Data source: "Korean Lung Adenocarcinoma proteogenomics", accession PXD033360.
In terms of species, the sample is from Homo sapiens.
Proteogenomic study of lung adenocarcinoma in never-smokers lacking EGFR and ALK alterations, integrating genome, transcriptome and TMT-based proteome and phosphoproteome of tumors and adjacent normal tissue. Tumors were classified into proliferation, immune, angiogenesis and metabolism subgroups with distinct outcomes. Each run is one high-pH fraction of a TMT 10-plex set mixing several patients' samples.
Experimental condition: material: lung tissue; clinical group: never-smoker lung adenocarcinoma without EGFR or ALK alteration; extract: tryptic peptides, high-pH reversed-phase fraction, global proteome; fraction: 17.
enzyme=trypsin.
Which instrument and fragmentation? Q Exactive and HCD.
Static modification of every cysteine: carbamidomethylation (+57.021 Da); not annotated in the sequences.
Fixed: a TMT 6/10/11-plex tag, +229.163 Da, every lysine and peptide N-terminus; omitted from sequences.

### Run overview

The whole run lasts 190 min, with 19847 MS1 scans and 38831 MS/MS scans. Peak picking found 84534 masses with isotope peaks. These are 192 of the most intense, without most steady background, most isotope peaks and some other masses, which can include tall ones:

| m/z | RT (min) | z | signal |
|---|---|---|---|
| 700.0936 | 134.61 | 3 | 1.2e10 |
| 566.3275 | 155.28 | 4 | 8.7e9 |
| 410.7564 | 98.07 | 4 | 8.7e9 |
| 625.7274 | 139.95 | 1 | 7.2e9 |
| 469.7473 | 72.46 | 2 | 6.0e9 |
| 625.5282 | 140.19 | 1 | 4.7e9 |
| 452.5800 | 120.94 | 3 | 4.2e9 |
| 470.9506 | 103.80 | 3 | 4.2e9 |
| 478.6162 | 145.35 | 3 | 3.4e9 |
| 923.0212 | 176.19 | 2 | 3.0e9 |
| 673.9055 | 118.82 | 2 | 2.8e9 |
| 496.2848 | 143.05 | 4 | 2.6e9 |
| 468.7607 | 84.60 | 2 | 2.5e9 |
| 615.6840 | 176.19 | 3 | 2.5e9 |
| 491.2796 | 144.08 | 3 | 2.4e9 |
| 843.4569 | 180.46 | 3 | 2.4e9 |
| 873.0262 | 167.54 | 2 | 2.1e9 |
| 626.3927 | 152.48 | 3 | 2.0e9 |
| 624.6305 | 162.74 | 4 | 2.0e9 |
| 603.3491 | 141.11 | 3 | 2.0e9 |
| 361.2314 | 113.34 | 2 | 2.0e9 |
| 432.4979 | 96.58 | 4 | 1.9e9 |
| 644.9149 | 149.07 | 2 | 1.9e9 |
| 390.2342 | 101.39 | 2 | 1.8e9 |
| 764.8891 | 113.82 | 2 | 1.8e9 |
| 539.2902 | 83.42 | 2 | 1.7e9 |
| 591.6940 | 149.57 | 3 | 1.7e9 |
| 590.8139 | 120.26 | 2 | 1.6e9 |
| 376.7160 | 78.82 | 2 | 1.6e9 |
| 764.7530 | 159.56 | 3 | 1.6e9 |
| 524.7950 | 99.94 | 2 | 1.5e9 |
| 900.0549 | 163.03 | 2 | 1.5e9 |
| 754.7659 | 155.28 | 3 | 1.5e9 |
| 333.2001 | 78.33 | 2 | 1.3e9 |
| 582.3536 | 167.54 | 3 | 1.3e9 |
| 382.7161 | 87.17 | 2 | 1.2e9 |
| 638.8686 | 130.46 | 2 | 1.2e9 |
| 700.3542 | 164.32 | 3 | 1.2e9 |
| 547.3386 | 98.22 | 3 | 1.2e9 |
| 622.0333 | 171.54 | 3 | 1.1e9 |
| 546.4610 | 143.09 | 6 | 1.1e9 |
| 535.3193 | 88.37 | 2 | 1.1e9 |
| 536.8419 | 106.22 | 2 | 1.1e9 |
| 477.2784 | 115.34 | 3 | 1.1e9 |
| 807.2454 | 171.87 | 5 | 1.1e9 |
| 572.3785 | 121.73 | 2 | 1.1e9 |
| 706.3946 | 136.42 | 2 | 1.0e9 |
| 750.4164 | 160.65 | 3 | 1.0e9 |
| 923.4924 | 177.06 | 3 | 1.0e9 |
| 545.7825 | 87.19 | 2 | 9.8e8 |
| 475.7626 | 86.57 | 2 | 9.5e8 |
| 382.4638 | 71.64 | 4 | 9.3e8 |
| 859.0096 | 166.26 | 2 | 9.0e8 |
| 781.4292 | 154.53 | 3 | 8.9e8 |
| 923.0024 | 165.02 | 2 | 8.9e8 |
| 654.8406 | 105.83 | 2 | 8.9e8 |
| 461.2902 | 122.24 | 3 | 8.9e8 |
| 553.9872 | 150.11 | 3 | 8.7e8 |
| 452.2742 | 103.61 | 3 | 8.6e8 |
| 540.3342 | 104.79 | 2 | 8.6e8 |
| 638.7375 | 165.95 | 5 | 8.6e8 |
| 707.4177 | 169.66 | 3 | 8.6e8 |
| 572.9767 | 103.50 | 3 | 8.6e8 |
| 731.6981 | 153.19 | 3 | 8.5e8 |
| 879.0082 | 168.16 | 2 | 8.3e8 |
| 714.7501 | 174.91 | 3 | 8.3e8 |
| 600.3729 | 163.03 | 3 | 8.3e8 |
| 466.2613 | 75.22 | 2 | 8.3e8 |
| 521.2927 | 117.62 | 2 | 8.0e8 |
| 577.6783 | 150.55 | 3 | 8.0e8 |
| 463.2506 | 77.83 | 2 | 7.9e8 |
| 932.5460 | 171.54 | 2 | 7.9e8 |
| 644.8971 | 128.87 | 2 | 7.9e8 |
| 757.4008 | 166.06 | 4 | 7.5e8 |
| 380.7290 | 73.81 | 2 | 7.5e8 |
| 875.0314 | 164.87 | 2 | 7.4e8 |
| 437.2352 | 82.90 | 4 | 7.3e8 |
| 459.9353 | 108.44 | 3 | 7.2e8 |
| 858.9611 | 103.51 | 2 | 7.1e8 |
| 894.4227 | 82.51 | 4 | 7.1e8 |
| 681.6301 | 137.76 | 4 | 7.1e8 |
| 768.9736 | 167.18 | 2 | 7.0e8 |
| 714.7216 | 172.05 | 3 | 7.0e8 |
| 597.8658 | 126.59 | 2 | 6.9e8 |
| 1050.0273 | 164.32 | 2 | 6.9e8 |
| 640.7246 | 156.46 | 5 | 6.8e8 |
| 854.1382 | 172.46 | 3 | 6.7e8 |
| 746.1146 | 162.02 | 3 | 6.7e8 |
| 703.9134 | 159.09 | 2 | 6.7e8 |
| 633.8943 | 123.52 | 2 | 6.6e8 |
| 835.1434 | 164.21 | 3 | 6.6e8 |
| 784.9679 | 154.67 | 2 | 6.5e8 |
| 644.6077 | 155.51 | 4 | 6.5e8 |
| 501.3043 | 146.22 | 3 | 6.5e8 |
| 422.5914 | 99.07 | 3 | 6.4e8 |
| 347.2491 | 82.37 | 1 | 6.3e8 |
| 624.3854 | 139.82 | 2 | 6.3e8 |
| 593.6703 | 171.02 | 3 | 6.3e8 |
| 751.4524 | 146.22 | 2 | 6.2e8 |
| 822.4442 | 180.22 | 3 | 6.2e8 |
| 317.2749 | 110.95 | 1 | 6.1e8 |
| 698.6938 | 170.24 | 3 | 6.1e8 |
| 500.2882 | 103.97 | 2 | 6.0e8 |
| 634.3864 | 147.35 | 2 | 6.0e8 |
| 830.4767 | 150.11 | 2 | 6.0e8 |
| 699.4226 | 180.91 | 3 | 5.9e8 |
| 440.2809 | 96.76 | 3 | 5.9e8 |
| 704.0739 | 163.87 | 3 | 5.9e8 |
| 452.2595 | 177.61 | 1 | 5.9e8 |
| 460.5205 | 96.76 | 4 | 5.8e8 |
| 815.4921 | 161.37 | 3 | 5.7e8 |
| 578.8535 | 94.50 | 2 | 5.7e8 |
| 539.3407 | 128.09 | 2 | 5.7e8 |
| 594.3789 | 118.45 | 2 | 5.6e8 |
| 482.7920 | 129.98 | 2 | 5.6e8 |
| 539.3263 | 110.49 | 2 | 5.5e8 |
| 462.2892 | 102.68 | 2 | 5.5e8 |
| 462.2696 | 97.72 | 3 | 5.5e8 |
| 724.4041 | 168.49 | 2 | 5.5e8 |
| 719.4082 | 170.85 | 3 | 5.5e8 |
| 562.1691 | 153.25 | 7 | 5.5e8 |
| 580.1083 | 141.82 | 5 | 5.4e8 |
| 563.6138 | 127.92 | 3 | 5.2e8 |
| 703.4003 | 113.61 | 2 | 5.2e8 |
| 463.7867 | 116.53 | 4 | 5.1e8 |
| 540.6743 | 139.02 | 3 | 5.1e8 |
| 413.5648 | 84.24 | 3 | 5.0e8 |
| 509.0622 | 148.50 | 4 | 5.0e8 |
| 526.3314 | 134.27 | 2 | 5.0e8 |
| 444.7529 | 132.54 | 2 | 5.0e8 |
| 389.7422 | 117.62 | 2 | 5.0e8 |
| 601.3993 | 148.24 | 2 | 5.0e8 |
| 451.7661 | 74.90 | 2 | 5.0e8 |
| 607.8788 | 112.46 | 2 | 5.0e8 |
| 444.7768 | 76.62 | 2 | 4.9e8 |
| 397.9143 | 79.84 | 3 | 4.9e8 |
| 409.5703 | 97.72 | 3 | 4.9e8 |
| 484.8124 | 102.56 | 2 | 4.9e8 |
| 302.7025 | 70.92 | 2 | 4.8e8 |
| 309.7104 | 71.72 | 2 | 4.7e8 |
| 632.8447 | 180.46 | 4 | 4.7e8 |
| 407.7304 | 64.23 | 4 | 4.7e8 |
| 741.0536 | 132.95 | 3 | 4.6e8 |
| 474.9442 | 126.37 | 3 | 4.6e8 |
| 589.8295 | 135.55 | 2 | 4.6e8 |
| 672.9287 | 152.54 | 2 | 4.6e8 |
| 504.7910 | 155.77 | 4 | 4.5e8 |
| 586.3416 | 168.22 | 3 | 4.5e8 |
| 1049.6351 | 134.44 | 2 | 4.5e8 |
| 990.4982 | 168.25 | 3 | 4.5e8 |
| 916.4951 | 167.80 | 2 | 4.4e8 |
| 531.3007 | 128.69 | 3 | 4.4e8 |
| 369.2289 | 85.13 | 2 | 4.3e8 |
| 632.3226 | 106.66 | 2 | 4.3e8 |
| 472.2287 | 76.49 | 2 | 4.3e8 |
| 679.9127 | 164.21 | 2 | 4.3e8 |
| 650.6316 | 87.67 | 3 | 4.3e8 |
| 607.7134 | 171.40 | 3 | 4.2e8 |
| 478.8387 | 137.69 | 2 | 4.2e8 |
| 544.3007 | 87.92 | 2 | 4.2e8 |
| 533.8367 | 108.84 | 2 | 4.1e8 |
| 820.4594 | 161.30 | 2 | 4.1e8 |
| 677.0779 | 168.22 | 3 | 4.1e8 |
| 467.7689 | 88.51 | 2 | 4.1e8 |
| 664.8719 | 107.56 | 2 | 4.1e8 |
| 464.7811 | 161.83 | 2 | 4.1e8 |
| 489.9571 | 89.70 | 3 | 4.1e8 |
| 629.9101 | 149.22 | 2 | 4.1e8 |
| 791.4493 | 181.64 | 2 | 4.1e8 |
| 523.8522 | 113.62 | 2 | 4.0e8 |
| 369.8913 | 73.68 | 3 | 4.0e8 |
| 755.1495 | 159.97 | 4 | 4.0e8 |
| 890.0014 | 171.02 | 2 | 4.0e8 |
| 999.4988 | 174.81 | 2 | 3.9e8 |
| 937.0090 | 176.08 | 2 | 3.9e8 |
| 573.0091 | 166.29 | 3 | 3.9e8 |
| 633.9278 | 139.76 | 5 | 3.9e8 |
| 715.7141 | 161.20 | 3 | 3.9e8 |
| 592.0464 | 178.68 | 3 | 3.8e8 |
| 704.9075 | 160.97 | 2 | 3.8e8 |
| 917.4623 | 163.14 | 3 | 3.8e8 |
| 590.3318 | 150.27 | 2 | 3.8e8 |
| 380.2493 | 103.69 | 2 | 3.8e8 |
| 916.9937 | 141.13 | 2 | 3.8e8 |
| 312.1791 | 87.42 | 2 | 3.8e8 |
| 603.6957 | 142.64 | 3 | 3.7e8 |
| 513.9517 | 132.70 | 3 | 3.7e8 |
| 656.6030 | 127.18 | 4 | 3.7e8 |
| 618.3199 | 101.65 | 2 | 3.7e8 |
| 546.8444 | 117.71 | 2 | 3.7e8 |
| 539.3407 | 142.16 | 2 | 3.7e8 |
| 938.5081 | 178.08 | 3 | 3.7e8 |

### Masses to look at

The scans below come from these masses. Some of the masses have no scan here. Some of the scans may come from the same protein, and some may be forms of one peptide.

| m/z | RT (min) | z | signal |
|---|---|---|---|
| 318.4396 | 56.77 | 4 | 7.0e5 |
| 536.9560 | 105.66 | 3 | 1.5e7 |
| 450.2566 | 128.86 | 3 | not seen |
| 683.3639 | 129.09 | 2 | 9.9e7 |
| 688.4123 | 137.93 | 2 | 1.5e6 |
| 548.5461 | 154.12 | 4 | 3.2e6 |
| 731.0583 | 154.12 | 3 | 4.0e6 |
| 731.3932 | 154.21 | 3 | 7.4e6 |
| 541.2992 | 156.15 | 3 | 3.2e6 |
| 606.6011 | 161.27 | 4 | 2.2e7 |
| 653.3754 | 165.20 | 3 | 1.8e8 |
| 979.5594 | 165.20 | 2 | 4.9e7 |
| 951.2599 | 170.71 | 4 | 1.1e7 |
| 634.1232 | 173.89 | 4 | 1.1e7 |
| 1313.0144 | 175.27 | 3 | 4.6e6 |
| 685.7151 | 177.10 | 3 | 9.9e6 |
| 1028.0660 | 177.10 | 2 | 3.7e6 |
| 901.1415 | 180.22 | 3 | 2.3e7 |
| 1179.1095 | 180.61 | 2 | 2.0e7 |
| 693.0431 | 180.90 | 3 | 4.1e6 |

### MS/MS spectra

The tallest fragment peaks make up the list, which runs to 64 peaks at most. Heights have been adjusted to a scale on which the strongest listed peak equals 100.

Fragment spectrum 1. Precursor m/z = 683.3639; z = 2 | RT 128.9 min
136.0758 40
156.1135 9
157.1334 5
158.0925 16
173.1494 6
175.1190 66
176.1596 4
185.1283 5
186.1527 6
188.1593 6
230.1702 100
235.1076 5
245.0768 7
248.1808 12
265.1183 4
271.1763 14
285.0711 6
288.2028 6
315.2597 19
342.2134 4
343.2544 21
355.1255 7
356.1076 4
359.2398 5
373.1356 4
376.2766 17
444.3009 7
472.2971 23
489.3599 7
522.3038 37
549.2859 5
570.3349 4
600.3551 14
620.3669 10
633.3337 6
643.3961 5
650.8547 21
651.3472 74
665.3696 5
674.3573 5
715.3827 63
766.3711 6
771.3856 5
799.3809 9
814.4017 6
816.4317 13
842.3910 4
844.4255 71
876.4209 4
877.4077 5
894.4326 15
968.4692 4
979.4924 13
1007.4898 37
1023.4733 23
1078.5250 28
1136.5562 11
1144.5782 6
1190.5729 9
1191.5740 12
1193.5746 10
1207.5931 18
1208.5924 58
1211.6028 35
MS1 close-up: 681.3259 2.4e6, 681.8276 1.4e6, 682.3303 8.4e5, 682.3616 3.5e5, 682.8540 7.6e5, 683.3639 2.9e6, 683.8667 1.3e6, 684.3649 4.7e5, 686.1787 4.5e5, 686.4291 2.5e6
Matches:
* LEQDEYALR | 99%
Ion assignments:
136.0758 Imm-Y
157.1334 int(AL-CO)
158.0925 y1-NH3+
175.1190 y1+
185.1283 int(AL)
230.1702 whole tag
235.1076 int(YA)
245.0768 int(DE)
271.1763 y2-NH3+
288.2028 y2+
315.2597 a1+
342.2134 y3-NH3+
343.2544 b1+
355.1255 int(EQD-H2O)
359.2398 y3+
373.1356 int(EQD)
444.3009 a2+
472.2971 b2+
522.3038 y4+
600.3551 b3+
633.3337 y5-H2O+
651.3472 y5+
674.3573 precursor-H2O++
715.3827 b4+
766.3711 y6+
816.4317 a5+
844.4255 b5+
876.4209 y7-H2O+
877.4077 y7-NH3+
894.4326 y7+
979.4924 a6+
1007.4898 b6+
1023.4733 y8+
1078.5250 b7+

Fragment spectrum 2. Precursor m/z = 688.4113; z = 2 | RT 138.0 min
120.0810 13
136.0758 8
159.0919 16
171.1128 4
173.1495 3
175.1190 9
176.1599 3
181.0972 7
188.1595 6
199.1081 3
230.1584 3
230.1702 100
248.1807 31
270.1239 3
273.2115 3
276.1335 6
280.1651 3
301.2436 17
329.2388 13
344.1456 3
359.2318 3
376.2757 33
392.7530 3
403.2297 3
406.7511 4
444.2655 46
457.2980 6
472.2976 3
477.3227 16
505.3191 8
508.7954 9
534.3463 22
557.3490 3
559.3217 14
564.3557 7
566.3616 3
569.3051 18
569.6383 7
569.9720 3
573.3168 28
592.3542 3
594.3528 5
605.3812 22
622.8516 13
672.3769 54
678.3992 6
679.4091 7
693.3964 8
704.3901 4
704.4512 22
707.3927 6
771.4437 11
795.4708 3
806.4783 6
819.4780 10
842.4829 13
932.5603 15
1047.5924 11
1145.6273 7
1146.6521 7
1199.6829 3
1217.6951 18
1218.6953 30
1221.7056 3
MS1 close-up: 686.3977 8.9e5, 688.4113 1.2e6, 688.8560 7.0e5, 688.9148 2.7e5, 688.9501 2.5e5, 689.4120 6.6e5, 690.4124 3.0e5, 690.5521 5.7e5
Matches:
* VDLDVAGTK | 99%
Ion assignments:
171.1128 int(VA)
230.1702 whole tag
301.2436 a1+
329.2388 b1+
344.1456 int(DLD)
376.2757 y1+
444.2655 b2+
477.3227 y2+
534.3463 y3+
557.3490 b3+
605.3812 y4+
672.3769 b4+
679.4091 precursor-H2O++
704.4512 y5+
771.4437 b5+
819.4780 y6+
842.4829 b6+
932.5603 y7+
1047.5924 y8+

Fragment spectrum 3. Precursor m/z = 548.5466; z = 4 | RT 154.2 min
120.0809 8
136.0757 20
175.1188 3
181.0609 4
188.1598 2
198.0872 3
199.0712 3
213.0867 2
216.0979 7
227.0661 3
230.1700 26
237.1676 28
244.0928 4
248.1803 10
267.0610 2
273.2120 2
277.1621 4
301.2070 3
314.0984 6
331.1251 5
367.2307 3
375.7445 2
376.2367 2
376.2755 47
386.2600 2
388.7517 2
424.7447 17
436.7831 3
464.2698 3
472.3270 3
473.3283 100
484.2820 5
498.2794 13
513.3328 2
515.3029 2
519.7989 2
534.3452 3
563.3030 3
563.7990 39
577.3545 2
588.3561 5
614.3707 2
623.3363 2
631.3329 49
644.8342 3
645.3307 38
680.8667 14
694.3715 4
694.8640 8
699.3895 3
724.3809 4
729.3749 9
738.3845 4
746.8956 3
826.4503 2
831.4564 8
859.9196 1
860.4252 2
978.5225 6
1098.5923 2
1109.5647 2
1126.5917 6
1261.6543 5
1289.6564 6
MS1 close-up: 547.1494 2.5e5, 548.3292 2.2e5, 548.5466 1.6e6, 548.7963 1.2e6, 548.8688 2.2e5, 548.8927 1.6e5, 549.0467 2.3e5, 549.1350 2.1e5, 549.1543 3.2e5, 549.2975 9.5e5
Matches:
* AYLRDFMYVSQDPK | 99%
Ion assignments:
120.0809 Imm-F
136.0757 Imm-Y
198.0872 int(SQ-H2O)
213.0867 int(DP)
216.0979 int(SQ)
230.1700 whole tag
237.1676 y2++
244.0928 int(QD)
273.2120 a1+
301.2070 b1+
331.1251 int(SQD)
367.2307 b4++
376.2755 y1+
424.7447 b5++
464.2698 b2+
473.3283 y2+
498.2794 b6++
563.7990 b7++
577.3545 b3+
588.3561 y3+
645.3307 b8++
694.8640 b9++
699.3895 y4-NH3+
729.3749 b10-H2O++
738.3845 b10++
831.4564 b5-NH3+
859.9196 b12++
860.4252 b12++ isotope
978.5225 b6-NH3+
1098.5923 a7+
1109.5647 b7-NH3+
1126.5917 b7+
1261.6543 a8+
1289.6564 b8+

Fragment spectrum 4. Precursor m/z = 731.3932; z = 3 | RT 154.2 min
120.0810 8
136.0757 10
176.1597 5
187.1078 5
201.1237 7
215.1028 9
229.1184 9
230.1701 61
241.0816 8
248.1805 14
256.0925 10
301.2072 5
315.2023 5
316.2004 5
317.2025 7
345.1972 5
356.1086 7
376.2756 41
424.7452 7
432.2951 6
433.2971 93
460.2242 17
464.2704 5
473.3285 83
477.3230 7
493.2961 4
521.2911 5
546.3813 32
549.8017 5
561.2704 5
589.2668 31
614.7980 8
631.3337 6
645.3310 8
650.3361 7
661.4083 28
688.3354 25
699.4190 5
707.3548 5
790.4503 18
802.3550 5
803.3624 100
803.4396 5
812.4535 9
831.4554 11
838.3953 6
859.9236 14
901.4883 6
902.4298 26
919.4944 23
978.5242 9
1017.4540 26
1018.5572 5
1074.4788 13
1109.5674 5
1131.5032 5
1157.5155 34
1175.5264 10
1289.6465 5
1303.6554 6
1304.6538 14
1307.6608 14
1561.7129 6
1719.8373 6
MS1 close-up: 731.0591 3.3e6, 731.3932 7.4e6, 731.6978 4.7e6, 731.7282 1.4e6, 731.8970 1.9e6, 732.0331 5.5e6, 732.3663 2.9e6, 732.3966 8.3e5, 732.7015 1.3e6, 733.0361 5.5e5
Matches:
* AYLRDFMYVSQDPK at M+1 | 99%
Ion assignments:
120.0810 Imm-F
136.0757 Imm-Y
230.1701 whole tag
301.2072 b1+
376.2756 y1+
424.7452 b5++
464.2704 b2+
473.3285 y2+
645.3310 b8++
803.4396 y5+
831.4554 b5-NH3+
859.9236 b12++
978.5242 b6-NH3+
1109.5674 b7-NH3+
1289.6465 b8+

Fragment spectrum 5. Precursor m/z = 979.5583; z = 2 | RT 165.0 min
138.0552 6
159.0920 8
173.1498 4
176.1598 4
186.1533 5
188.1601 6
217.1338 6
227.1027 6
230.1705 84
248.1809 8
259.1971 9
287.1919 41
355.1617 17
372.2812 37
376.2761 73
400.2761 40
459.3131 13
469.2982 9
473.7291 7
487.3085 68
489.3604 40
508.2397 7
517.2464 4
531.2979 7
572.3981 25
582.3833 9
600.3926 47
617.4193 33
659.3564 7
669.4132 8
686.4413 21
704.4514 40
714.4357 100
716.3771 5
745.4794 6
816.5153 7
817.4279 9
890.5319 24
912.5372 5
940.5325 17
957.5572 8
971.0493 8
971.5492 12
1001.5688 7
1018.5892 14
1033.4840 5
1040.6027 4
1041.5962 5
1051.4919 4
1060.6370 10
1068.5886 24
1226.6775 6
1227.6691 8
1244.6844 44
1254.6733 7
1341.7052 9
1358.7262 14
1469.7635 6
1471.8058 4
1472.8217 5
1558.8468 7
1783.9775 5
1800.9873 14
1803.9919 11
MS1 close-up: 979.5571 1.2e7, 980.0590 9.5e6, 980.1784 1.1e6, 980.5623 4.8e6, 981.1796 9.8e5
Matches:
* GISLNPEQWSQLK | 99%
Ion assignments:
159.0920 Imm-W
227.1027 int(PE)
230.1705 whole tag
259.1971 a1+
287.1919 b1+
355.1617 int(PEQ)
372.2812 a2+
376.2761 y1+
400.2761 b2+
459.3131 a3+
469.2982 b3-H2O+
487.3085 b3+
489.3604 y2+
572.3981 a4+
582.3833 b4-H2O+
600.3926 b4+
617.4193 y3+
686.4413 y4-H2O+
704.4514 y4+
714.4357 b5+
890.5319 y5+
912.5372 a7+
940.5325 b7+
971.0493 precursor-NH3++
971.5492 precursor-NH3++ isotope
1001.5688 y6-NH3+
1018.5892 y6+
1068.5886 b8+
1226.6775 y8-H2O+
1227.6691 y8-NH3+
1244.6844 y8+
1254.6733 b9+
1341.7052 b10+
1358.7262 y9+
1469.7635 b11+
1471.8058 y10+
1472.8217 y10+ isotope
1558.8468 y11+

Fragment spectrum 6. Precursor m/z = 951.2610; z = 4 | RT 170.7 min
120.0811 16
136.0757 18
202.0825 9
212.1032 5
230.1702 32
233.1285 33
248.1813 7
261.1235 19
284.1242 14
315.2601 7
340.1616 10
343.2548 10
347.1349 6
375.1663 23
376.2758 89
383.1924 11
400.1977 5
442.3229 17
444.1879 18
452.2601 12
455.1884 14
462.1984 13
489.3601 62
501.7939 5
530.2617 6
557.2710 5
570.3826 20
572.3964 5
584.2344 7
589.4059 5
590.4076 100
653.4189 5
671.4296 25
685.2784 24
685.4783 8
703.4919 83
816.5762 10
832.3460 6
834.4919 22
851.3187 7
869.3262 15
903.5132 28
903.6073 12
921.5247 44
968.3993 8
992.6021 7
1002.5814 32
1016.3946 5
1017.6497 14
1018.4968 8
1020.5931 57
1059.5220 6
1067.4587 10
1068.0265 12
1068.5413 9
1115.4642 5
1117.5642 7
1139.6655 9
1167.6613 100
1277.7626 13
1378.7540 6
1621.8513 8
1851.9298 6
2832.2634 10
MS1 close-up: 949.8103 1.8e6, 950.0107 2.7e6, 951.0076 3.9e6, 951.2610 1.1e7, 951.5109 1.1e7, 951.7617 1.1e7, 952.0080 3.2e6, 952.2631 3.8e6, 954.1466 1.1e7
Matches:
* LVQTYSVFPNQDEM(+15.99)SDVVVQPYNSLLTLK | 90%
Ion assignments:
120.0811 Imm-F
136.0757 Imm-Y
202.0825 int(NS)
212.1032 int(PN)
230.1702 whole tag
233.1285 int(PY-CO)
261.1235 int(PY)
315.2601 a1+
340.1616 int(PNQ)
343.2548 b1+
375.1663 int(PYN)
376.2758 y1+
442.3229 b2+
455.1884 int(PNQD)
462.1984 int(PYNS)
489.3601 y2+
570.3826 b3+
572.3964 y3-H2O+
584.2344 int(PNQDE)
590.4076 y3+
653.4189 b4-H2O+
671.4296 b4+
685.4783 y4-H2O+
703.4919 y4+
816.5762 y5+
834.4919 b5+
903.5132 b6-H2O+
903.6073 y6+
921.5247 b6+
992.6021 a7+
1002.5814 b7-H2O+
1017.6497 y7+
1020.5931 b7+
1139.6655 a8+
1167.6613 b8+
1277.7626 y9+
1378.7540 b10+
1621.8513 b12+

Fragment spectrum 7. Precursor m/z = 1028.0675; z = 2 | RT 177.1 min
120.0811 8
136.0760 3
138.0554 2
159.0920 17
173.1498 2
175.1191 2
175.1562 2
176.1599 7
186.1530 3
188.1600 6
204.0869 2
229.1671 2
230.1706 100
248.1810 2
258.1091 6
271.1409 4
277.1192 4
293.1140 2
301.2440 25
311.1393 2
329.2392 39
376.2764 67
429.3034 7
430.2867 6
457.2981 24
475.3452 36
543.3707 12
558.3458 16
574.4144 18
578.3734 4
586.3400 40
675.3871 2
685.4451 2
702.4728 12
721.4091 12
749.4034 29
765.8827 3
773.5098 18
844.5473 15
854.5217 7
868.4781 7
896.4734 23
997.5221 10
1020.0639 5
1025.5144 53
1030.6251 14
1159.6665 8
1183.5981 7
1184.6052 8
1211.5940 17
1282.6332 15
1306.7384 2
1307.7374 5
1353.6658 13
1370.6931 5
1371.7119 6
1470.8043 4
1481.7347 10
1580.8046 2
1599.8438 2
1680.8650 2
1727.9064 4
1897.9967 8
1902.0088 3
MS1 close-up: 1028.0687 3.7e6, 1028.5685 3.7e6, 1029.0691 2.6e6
Matches:
* VQEYFEWAAQVVK | 99%
Ion assignments:
120.0811 Imm-F
136.0760 Imm-Y
159.0920 Imm-W
230.1706 whole tag
258.1091 int(QE)
271.1409 int(AAQ)
277.1192 int(FE)
293.1140 int(EY)
301.2440 a1+
311.1393 int(YF)
329.2392 b1+
376.2764 y1+
429.3034 a2+
457.2981 b2+
475.3452 y2+
558.3458 a3+
574.4144 y3+
586.3400 b3+
685.4451 y4-NH3+
702.4728 y4+
721.4091 a4+
749.4034 b4+
773.5098 y5+
844.5473 y6+
868.4781 a5+
896.4734 b5+
997.5221 a6+
1025.5144 b6+
1030.6251 y7+
1159.6665 y8+
1183.5981 a7+
1184.6052 a7+ isotope
1211.5940 b7+
1282.6332 b8+
1306.7384 y9+
1353.6658 b9+
1481.7347 b10+
1580.8046 b11+

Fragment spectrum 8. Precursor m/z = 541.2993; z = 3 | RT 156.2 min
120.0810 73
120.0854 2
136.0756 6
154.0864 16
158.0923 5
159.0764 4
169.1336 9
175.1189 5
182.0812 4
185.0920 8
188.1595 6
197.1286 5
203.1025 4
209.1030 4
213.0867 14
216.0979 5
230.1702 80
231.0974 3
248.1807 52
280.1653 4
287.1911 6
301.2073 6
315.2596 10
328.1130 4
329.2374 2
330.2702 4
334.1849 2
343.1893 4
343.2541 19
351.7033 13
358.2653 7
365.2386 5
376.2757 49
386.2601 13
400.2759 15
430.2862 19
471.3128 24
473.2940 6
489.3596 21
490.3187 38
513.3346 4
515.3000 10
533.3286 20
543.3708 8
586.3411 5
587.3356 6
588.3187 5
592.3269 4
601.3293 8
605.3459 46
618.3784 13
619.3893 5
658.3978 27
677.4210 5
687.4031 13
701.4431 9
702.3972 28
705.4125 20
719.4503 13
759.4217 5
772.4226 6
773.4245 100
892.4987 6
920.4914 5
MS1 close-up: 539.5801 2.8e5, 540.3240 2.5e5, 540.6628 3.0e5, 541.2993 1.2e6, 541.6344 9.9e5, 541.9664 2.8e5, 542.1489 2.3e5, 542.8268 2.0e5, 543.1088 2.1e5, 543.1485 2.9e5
Matches:
* LSLDDFPDNK | 99%
Ion assignments:
120.0810 Imm-F
185.0920 int(PD-CO)
213.0867 int(PD)
230.1702 whole tag
315.2596 a1+
343.1893 y4-NH3++
343.2541 b1+
351.7033 y4++
358.2653 y1-H2O+
376.2757 y1+
430.2862 b2+
473.2940 y2-NH3+
490.3187 y2+
543.3708 b3+
587.3356 y3-H2O+
588.3187 y3-NH3+
605.3459 y3+
658.3978 b4+
702.3972 y4+
773.4245 b5+
892.4987 a6+
920.4914 b6+

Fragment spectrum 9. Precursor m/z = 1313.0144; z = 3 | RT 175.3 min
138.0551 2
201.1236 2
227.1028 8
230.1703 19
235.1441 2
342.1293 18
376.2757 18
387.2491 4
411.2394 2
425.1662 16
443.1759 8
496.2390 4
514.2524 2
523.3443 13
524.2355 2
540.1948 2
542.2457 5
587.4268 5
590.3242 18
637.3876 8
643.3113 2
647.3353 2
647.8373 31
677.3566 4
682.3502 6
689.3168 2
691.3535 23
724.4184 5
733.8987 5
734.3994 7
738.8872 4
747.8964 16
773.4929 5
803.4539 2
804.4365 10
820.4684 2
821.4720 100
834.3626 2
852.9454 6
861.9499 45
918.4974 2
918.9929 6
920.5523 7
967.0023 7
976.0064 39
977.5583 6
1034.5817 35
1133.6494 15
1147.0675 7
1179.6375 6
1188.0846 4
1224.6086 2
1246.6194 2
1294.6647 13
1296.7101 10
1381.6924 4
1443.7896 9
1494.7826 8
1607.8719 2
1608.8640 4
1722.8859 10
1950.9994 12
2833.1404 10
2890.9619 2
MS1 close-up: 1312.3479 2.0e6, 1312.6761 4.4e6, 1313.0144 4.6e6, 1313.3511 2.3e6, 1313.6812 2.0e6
Matches:
* KGEFSGDDSLLDLDPEDTVFYVGGVPSNFK at M+2 | 99%
Ion assignments:
201.1236 int(SL)
227.1028 int(PE)
230.1703 whole tag
342.1293 int(DPE)
376.2757 y1+
387.2491 b3++
411.2394 y5++
443.1759 int(PEDT)
523.3443 y2+
542.2457 int(PEDTV)
587.4268 b1+
590.3242 b7++
637.3876 y3+
647.8373 b8++
682.3502 b9-H2O++
689.3168 int(PEDTVF)
691.3535 b9++
724.4184 y4+
738.8872 b10-H2O++
747.8964 b10++
773.4929 b3+
803.4539 y5-H2O+
804.4365 b11++
821.4720 y5+
852.9454 b12-H2O++
861.9499 b12++
918.4974 b13++
918.9929 b13++ isotope
920.5523 b4+
967.0023 b14-H2O++
976.0064 b14++
977.5583 y7+
1034.5817 y8+
1133.6494 y9+
1179.6375 b7+
1188.0846 b18-H2O++
1246.6194 b19++
1294.6647 b8+
1296.7101 y10+
1381.6924 b9+
1443.7896 y11+
1494.7826 b10+
1607.8719 b11+
1608.8640 b11+ isotope
1722.8859 b12+
1950.9994 b14+

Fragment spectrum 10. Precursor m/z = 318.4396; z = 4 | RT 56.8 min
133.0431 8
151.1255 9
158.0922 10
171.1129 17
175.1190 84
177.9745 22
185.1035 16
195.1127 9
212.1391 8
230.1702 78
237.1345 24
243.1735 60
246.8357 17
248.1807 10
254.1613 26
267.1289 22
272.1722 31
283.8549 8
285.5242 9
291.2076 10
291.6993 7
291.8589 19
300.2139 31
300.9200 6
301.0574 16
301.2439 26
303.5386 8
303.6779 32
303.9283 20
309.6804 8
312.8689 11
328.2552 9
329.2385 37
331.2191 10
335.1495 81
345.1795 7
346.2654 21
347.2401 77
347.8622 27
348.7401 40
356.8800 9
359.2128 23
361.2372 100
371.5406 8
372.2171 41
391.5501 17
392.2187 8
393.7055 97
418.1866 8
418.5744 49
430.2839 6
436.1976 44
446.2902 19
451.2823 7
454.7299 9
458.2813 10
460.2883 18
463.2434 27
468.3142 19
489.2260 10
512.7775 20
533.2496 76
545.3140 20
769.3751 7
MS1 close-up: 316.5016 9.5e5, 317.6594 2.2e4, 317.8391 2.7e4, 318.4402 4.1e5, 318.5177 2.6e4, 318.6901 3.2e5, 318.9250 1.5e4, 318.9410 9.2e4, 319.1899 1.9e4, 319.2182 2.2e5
Matches:
* VRPRPTCR | 99%
Ion assignments:
133.0431 Imm-C(cam)
158.0922 y1-NH3+
175.1190 y1+
230.1702 whole tag
243.1735 b2++
246.8357 b4+++
254.1613 int(RP)
267.1289 y4++
291.6993 b3++
301.2439 a1+
312.8689 b6+++
329.2385 b1+
335.1495 y2+
345.1795 y5++
361.2372 b4-NH3++
393.7055 y6++
418.1866 y3-H2O+
436.1976 y3+
460.2883 b6-NH3++
463.2434 y7-NH3++
468.3142 b2-NH3+
533.2496 y4+
769.3751 y6-NH3+

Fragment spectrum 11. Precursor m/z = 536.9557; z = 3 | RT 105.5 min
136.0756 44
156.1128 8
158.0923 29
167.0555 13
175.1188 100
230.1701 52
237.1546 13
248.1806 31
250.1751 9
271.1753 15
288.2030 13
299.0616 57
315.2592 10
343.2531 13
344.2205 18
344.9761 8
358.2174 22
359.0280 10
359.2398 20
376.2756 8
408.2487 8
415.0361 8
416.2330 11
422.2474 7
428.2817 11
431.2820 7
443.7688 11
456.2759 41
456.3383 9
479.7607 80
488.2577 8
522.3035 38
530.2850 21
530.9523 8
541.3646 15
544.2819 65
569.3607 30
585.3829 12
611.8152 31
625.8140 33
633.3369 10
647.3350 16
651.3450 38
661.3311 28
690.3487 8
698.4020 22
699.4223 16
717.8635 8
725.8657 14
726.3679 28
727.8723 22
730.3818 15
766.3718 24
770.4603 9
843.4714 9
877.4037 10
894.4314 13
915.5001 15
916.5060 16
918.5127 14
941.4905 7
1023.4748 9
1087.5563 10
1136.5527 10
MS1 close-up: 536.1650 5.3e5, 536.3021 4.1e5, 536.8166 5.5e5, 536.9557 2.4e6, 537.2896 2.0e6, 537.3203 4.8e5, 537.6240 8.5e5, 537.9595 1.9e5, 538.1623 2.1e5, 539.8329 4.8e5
Relative to scan 1, this peptide measures about 243.13 Da heavier. Shared peaks include scan 1's y1+, y2+, y3+, y4+, y5+, y6+, y7+ and y8+. Moved by the same mass: that scan's b5+ to 1087.5563 (b7+ here).
Matches:
* SRLEQDEYALR | 99%
Ion assignments:
136.0756 Imm-Y
158.0923 y1-NH3+
175.1188 y1+
230.1701 whole tag
237.1546 b2++
271.1753 y2-NH3+
288.2030 y2+
358.2174 b4++
359.2398 y3+
422.2474 b5++
456.2759 b2-NH3+
479.7607 b6++
522.3035 y4+
530.9523 precursor-H2O+++
544.2819 b7++
569.3607 b3-NH3+
625.8140 b8++
633.3369 y5-H2O+
651.3450 y5+
661.3311 b9++
698.4020 b4-NH3+
766.3718 y6+
877.4037 y7-NH3+
894.4314 y7+
941.4905 b6-NH3+
1023.4748 y8+
1087.5563 b7+
1136.5527 y9+

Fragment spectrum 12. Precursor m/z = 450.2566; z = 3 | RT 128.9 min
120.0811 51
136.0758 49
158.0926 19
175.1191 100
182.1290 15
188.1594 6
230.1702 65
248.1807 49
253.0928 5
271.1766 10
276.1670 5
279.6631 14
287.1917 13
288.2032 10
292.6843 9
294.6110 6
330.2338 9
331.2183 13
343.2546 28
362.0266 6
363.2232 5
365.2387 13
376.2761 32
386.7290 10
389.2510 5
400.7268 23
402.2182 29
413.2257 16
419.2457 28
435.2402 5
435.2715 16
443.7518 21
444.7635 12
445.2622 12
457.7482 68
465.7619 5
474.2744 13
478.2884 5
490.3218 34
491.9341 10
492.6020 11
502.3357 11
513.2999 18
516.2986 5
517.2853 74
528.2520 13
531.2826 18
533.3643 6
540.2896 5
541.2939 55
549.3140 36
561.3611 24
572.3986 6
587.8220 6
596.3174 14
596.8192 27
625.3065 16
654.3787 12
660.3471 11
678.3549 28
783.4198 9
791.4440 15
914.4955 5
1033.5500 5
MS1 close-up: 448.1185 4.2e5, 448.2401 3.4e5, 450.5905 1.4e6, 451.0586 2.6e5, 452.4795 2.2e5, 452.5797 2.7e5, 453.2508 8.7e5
Matches:
* GDRLENFLR | 99%
Ion assignments:
120.0811 Imm-F
158.0926 y1-NH3+
175.1191 y1+
230.1702 whole tag
271.1766 y2-NH3+
279.6631 b3++
287.1917 b1+
288.2032 y2+
400.7268 b5++
402.2182 b2+
435.2715 y3+
457.7482 b6++
465.7619 y7-NH3++
474.2744 y7++
531.2826 b7++
541.2939 b3-NH3+
549.3140 y4+
587.8220 b8++
654.3787 b4-NH3+
660.3471 y5-H2O+
678.3549 y5+
783.4198 b5-NH3+
791.4440 y6+
914.4955 b6+

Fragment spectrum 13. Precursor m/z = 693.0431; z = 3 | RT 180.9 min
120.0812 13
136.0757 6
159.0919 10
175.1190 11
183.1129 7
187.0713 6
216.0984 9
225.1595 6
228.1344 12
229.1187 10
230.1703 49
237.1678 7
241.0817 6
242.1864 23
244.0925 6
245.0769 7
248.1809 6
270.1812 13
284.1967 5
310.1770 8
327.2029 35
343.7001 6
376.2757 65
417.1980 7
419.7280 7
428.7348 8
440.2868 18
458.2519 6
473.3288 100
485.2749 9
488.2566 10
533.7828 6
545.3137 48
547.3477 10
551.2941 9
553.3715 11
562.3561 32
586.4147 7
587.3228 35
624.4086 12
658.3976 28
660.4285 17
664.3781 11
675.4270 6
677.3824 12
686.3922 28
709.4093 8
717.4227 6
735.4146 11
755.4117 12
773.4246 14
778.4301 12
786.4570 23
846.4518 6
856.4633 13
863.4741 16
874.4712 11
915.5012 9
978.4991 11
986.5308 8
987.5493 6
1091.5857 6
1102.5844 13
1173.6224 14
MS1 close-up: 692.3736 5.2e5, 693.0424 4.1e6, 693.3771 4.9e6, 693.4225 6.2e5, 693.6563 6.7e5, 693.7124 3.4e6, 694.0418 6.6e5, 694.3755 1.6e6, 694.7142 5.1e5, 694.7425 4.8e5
Matches:
* LSDLQEALDQALNYVR | 99%
Ion assignments:
136.0757 Imm-Y
175.1190 y1+
230.1703 whole tag
545.3137 b3+
551.2941 y4+
658.3976 b4+
664.3781 y5+
735.4146 y6+
786.4570 b5+
846.4518 y7-NH3+
863.4741 y7+
915.5012 b6+
978.4991 y8+
986.5308 b7+
1091.5857 y9+

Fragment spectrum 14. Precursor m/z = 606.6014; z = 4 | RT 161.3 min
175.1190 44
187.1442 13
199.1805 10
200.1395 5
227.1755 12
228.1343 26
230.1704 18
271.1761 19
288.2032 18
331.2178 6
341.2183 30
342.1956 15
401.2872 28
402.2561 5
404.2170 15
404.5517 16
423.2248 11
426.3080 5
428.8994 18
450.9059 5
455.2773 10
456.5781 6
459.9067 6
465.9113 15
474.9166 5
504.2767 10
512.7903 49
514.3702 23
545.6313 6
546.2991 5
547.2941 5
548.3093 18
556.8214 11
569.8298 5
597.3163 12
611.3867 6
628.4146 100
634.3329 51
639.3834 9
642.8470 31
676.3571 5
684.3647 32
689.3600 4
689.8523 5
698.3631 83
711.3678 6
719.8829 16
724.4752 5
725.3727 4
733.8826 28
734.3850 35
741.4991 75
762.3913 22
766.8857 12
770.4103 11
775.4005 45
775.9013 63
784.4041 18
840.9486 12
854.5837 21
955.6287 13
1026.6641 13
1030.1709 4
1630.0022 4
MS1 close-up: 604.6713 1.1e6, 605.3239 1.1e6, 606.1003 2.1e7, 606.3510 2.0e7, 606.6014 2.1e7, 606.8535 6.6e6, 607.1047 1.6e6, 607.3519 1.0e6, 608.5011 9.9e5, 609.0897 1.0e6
Matches:
* TATLRHDADGQATLLNLLLR at M+2 | 99%
Ion assignments:
175.1190 y1+
199.1805 int(LL-CO)
200.1395 int(LN-CO)
227.1755 int(LL)
228.1343 int(LN)
230.1704 whole tag
271.1761 y2-NH3+
288.2032 y2+
331.2178 b1+
341.2183 int(LLN)
342.1956 b7+++
401.2872 y3+
402.2561 b2+
404.2170 b9+++
404.5517 b9+++ isotope
423.2248 b10+++
455.2773 b6++
465.9113 b11+++
504.2767 b7-NH3++
512.7903 b7++
514.3702 y4+
548.3093 b8++
611.3867 y5-NH3+
628.4146 y5+
634.3329 b10++
689.3600 b11-H2O++
689.8523 b11-NH3++
698.3631 b11++
724.4752 y6-NH3+
725.3727 b12-NH3++
733.8826 b12++
734.3850 b12++ isotope
741.4991 y6+
775.4005 b13-H2O++
775.9013 b13-H2O++ isotope
784.4041 b13++
840.9486 b14++
854.5837 y7+
955.6287 y8+
1026.6641 y9+

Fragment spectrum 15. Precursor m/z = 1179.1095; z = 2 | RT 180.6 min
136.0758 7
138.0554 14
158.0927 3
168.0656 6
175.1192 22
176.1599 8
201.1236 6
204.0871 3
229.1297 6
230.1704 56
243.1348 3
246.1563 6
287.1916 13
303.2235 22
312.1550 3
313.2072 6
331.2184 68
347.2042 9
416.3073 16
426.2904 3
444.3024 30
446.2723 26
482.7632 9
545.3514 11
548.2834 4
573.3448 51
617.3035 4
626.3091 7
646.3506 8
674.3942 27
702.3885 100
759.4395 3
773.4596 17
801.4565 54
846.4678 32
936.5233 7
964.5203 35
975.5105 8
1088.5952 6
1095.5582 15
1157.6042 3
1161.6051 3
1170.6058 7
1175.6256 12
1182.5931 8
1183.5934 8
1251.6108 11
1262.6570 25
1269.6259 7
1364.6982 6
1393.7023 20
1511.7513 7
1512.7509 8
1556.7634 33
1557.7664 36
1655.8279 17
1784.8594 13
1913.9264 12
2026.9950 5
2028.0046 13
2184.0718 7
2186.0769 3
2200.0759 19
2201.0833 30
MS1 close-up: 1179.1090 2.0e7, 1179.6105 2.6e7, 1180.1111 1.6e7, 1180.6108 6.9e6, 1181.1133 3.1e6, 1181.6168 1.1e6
Matches:
* TIEEVYMSSIESLAEVTAR | 99%
Ion assignments:
136.0758 Imm-Y
158.0927 y1-NH3+
175.1192 y1+
201.1236 int(SI)
229.1297 y2-NH3+
230.1704 whole tag
243.1348 int(IE)
246.1563 y2+
303.2235 a1+
331.2184 b1+
347.2042 y3+
416.3073 a2+
426.2904 b2-H2O+
444.3024 b2+
446.2723 y4+
545.3514 a3+
573.3448 b3+
646.3506 y6+
674.3942 a4+
702.3885 b4+
759.4395 y7+
773.4596 a5+
801.4565 b5+
846.4678 y8+
936.5233 a6+
964.5203 b6+
975.5105 y9+
1088.5952 y10+
1095.5582 b7+
1170.6058 precursor-NH3++
1175.6256 y11+
1182.5931 b8+
1183.5934 b8+ isotope
1251.6108 b9-H2O+
1262.6570 y12+
1269.6259 b9+
1364.6982 b10-H2O+
1393.7023 y13+
1511.7513 b11+
1512.7509 b11+ isotope
1556.7634 y14+
1557.7664 y14+ isotope
1655.8279 y15+
1784.8594 y16+
1913.9264 y17+
2026.9950 y18+
2028.0046 y18+ isotope

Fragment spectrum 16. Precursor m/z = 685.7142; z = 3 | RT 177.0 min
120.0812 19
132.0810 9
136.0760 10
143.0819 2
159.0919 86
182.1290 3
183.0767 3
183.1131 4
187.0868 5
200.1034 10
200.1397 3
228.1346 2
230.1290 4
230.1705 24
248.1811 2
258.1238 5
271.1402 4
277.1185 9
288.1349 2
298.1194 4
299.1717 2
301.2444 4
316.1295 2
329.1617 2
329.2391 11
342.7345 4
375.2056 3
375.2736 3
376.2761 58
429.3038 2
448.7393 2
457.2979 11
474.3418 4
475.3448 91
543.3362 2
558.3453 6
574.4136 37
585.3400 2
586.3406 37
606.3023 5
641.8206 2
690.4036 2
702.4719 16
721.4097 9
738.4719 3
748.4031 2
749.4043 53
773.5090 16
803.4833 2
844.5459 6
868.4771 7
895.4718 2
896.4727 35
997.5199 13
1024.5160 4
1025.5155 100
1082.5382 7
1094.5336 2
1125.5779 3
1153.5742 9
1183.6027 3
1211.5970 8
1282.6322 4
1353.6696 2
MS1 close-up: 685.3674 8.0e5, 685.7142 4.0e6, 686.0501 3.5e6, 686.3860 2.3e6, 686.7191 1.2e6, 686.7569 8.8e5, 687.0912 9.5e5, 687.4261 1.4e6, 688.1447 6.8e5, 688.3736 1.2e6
Same neutral mass as scan 7, at another charge and at about the same time. Recurring here: that scan's b8+, b9+, y1+, y2+, y3+, y4+, y5+ and y6+.
Matches:
* VQEYFEWAAQVVK | 99%
Ion assignments:
120.0812 Imm-F
136.0760 Imm-Y
143.0819 int(AA)
159.0919 Imm-W
200.1034 int(AQ)
200.1397 int(QV-CO)
228.1346 int(QV)
230.1290 int(WA-CO)
230.1705 whole tag
258.1238 int(WA)
271.1402 int(AAQ)
277.1185 int(FE)
288.1349 int(EW-CO)
298.1194 int(EW-H2O)
299.1717 int(AQV)
301.2444 a1+
316.1295 int(EW)
329.1617 int(WAA)
329.2391 b1+
376.2761 y1+
429.3038 a2+
457.2979 b2+
475.3448 y2+
558.3453 a3+
574.4136 y3+
586.3406 b3+
702.4719 y4+
721.4097 a4+
749.4043 b4+
773.5090 y5+
844.5459 y6+
868.4771 a5+
896.4727 b5+
997.5199 a6+
1025.5155 b6+
1183.6027 a7+
1211.5970 b7+
1282.6322 b8+
1353.6696 b9+

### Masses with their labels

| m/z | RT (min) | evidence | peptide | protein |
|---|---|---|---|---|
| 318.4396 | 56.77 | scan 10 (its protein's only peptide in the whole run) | VRPRPTCR | ZC3H18 (rests on one peptide) |
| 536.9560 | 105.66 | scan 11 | SRLEQDEYALR | HADHB |
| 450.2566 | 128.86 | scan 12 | GDRLENFLR | CHSY1 |
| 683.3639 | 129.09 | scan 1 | LEQDEYALR | HADHB |
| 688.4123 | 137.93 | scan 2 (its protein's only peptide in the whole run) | VDLDVAGTK | AOC1 (rests on one peptide) |
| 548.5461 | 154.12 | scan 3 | AYLRDFMYVSQDPK | HADHB |
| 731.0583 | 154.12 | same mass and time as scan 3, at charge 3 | AYLRDFMYVSQDPK | HADHB |
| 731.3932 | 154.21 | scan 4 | AYLRDFMYVSQDPK at M+1 | HADHB |
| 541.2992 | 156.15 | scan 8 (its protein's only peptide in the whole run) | LSLDDFPDNK | TANC1 (rests on one peptide) |
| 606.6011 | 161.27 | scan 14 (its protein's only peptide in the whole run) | TATLRHDADGQATLLNLLLR at M+2 | PSMD3 (rests on one peptide) |
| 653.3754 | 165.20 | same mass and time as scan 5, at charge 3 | GISLNPEQWSQLK | SUB1 |
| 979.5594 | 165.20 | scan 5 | GISLNPEQWSQLK | SUB1 |
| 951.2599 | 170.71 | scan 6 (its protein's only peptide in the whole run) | LVQTYSVFPNQDEM(+15.99)SDVVVQPYNSLLTLK | TUBG1 (rests on one peptide) |
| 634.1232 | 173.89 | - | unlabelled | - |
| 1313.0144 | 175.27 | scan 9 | KGEFSGDDSLLDLDPEDTVFYVGGVPSNFK at M+2 | LAMA4 |
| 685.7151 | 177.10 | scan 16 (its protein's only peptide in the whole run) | VQEYFEWAAQVVK | HDDC3 (rests on one peptide) |
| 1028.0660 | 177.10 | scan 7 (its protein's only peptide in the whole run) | VQEYFEWAAQVVK | HDDC3 (rests on one peptide) |
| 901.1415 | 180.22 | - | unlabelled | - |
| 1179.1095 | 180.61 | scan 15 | TIEEVYMSSIESLAEVTAR | FAM114A1 |
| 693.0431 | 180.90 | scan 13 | LSDLQEALDQALNYVR | LAMA4 |

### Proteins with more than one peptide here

- Scans 1, 3, 4 and 11: 3 peptides of Trifunctional enzyme subunit beta, mitochondrial (HADHB, P55084). These scans cover residues 237-247 and 335-348 of its 474 residues.
- Scans 9 and 13: 2 peptides of Laminin subunit alpha-4 (LAMA4, Q16363). These scans cover residues 485-500 and 963-992 of its 1823 residues.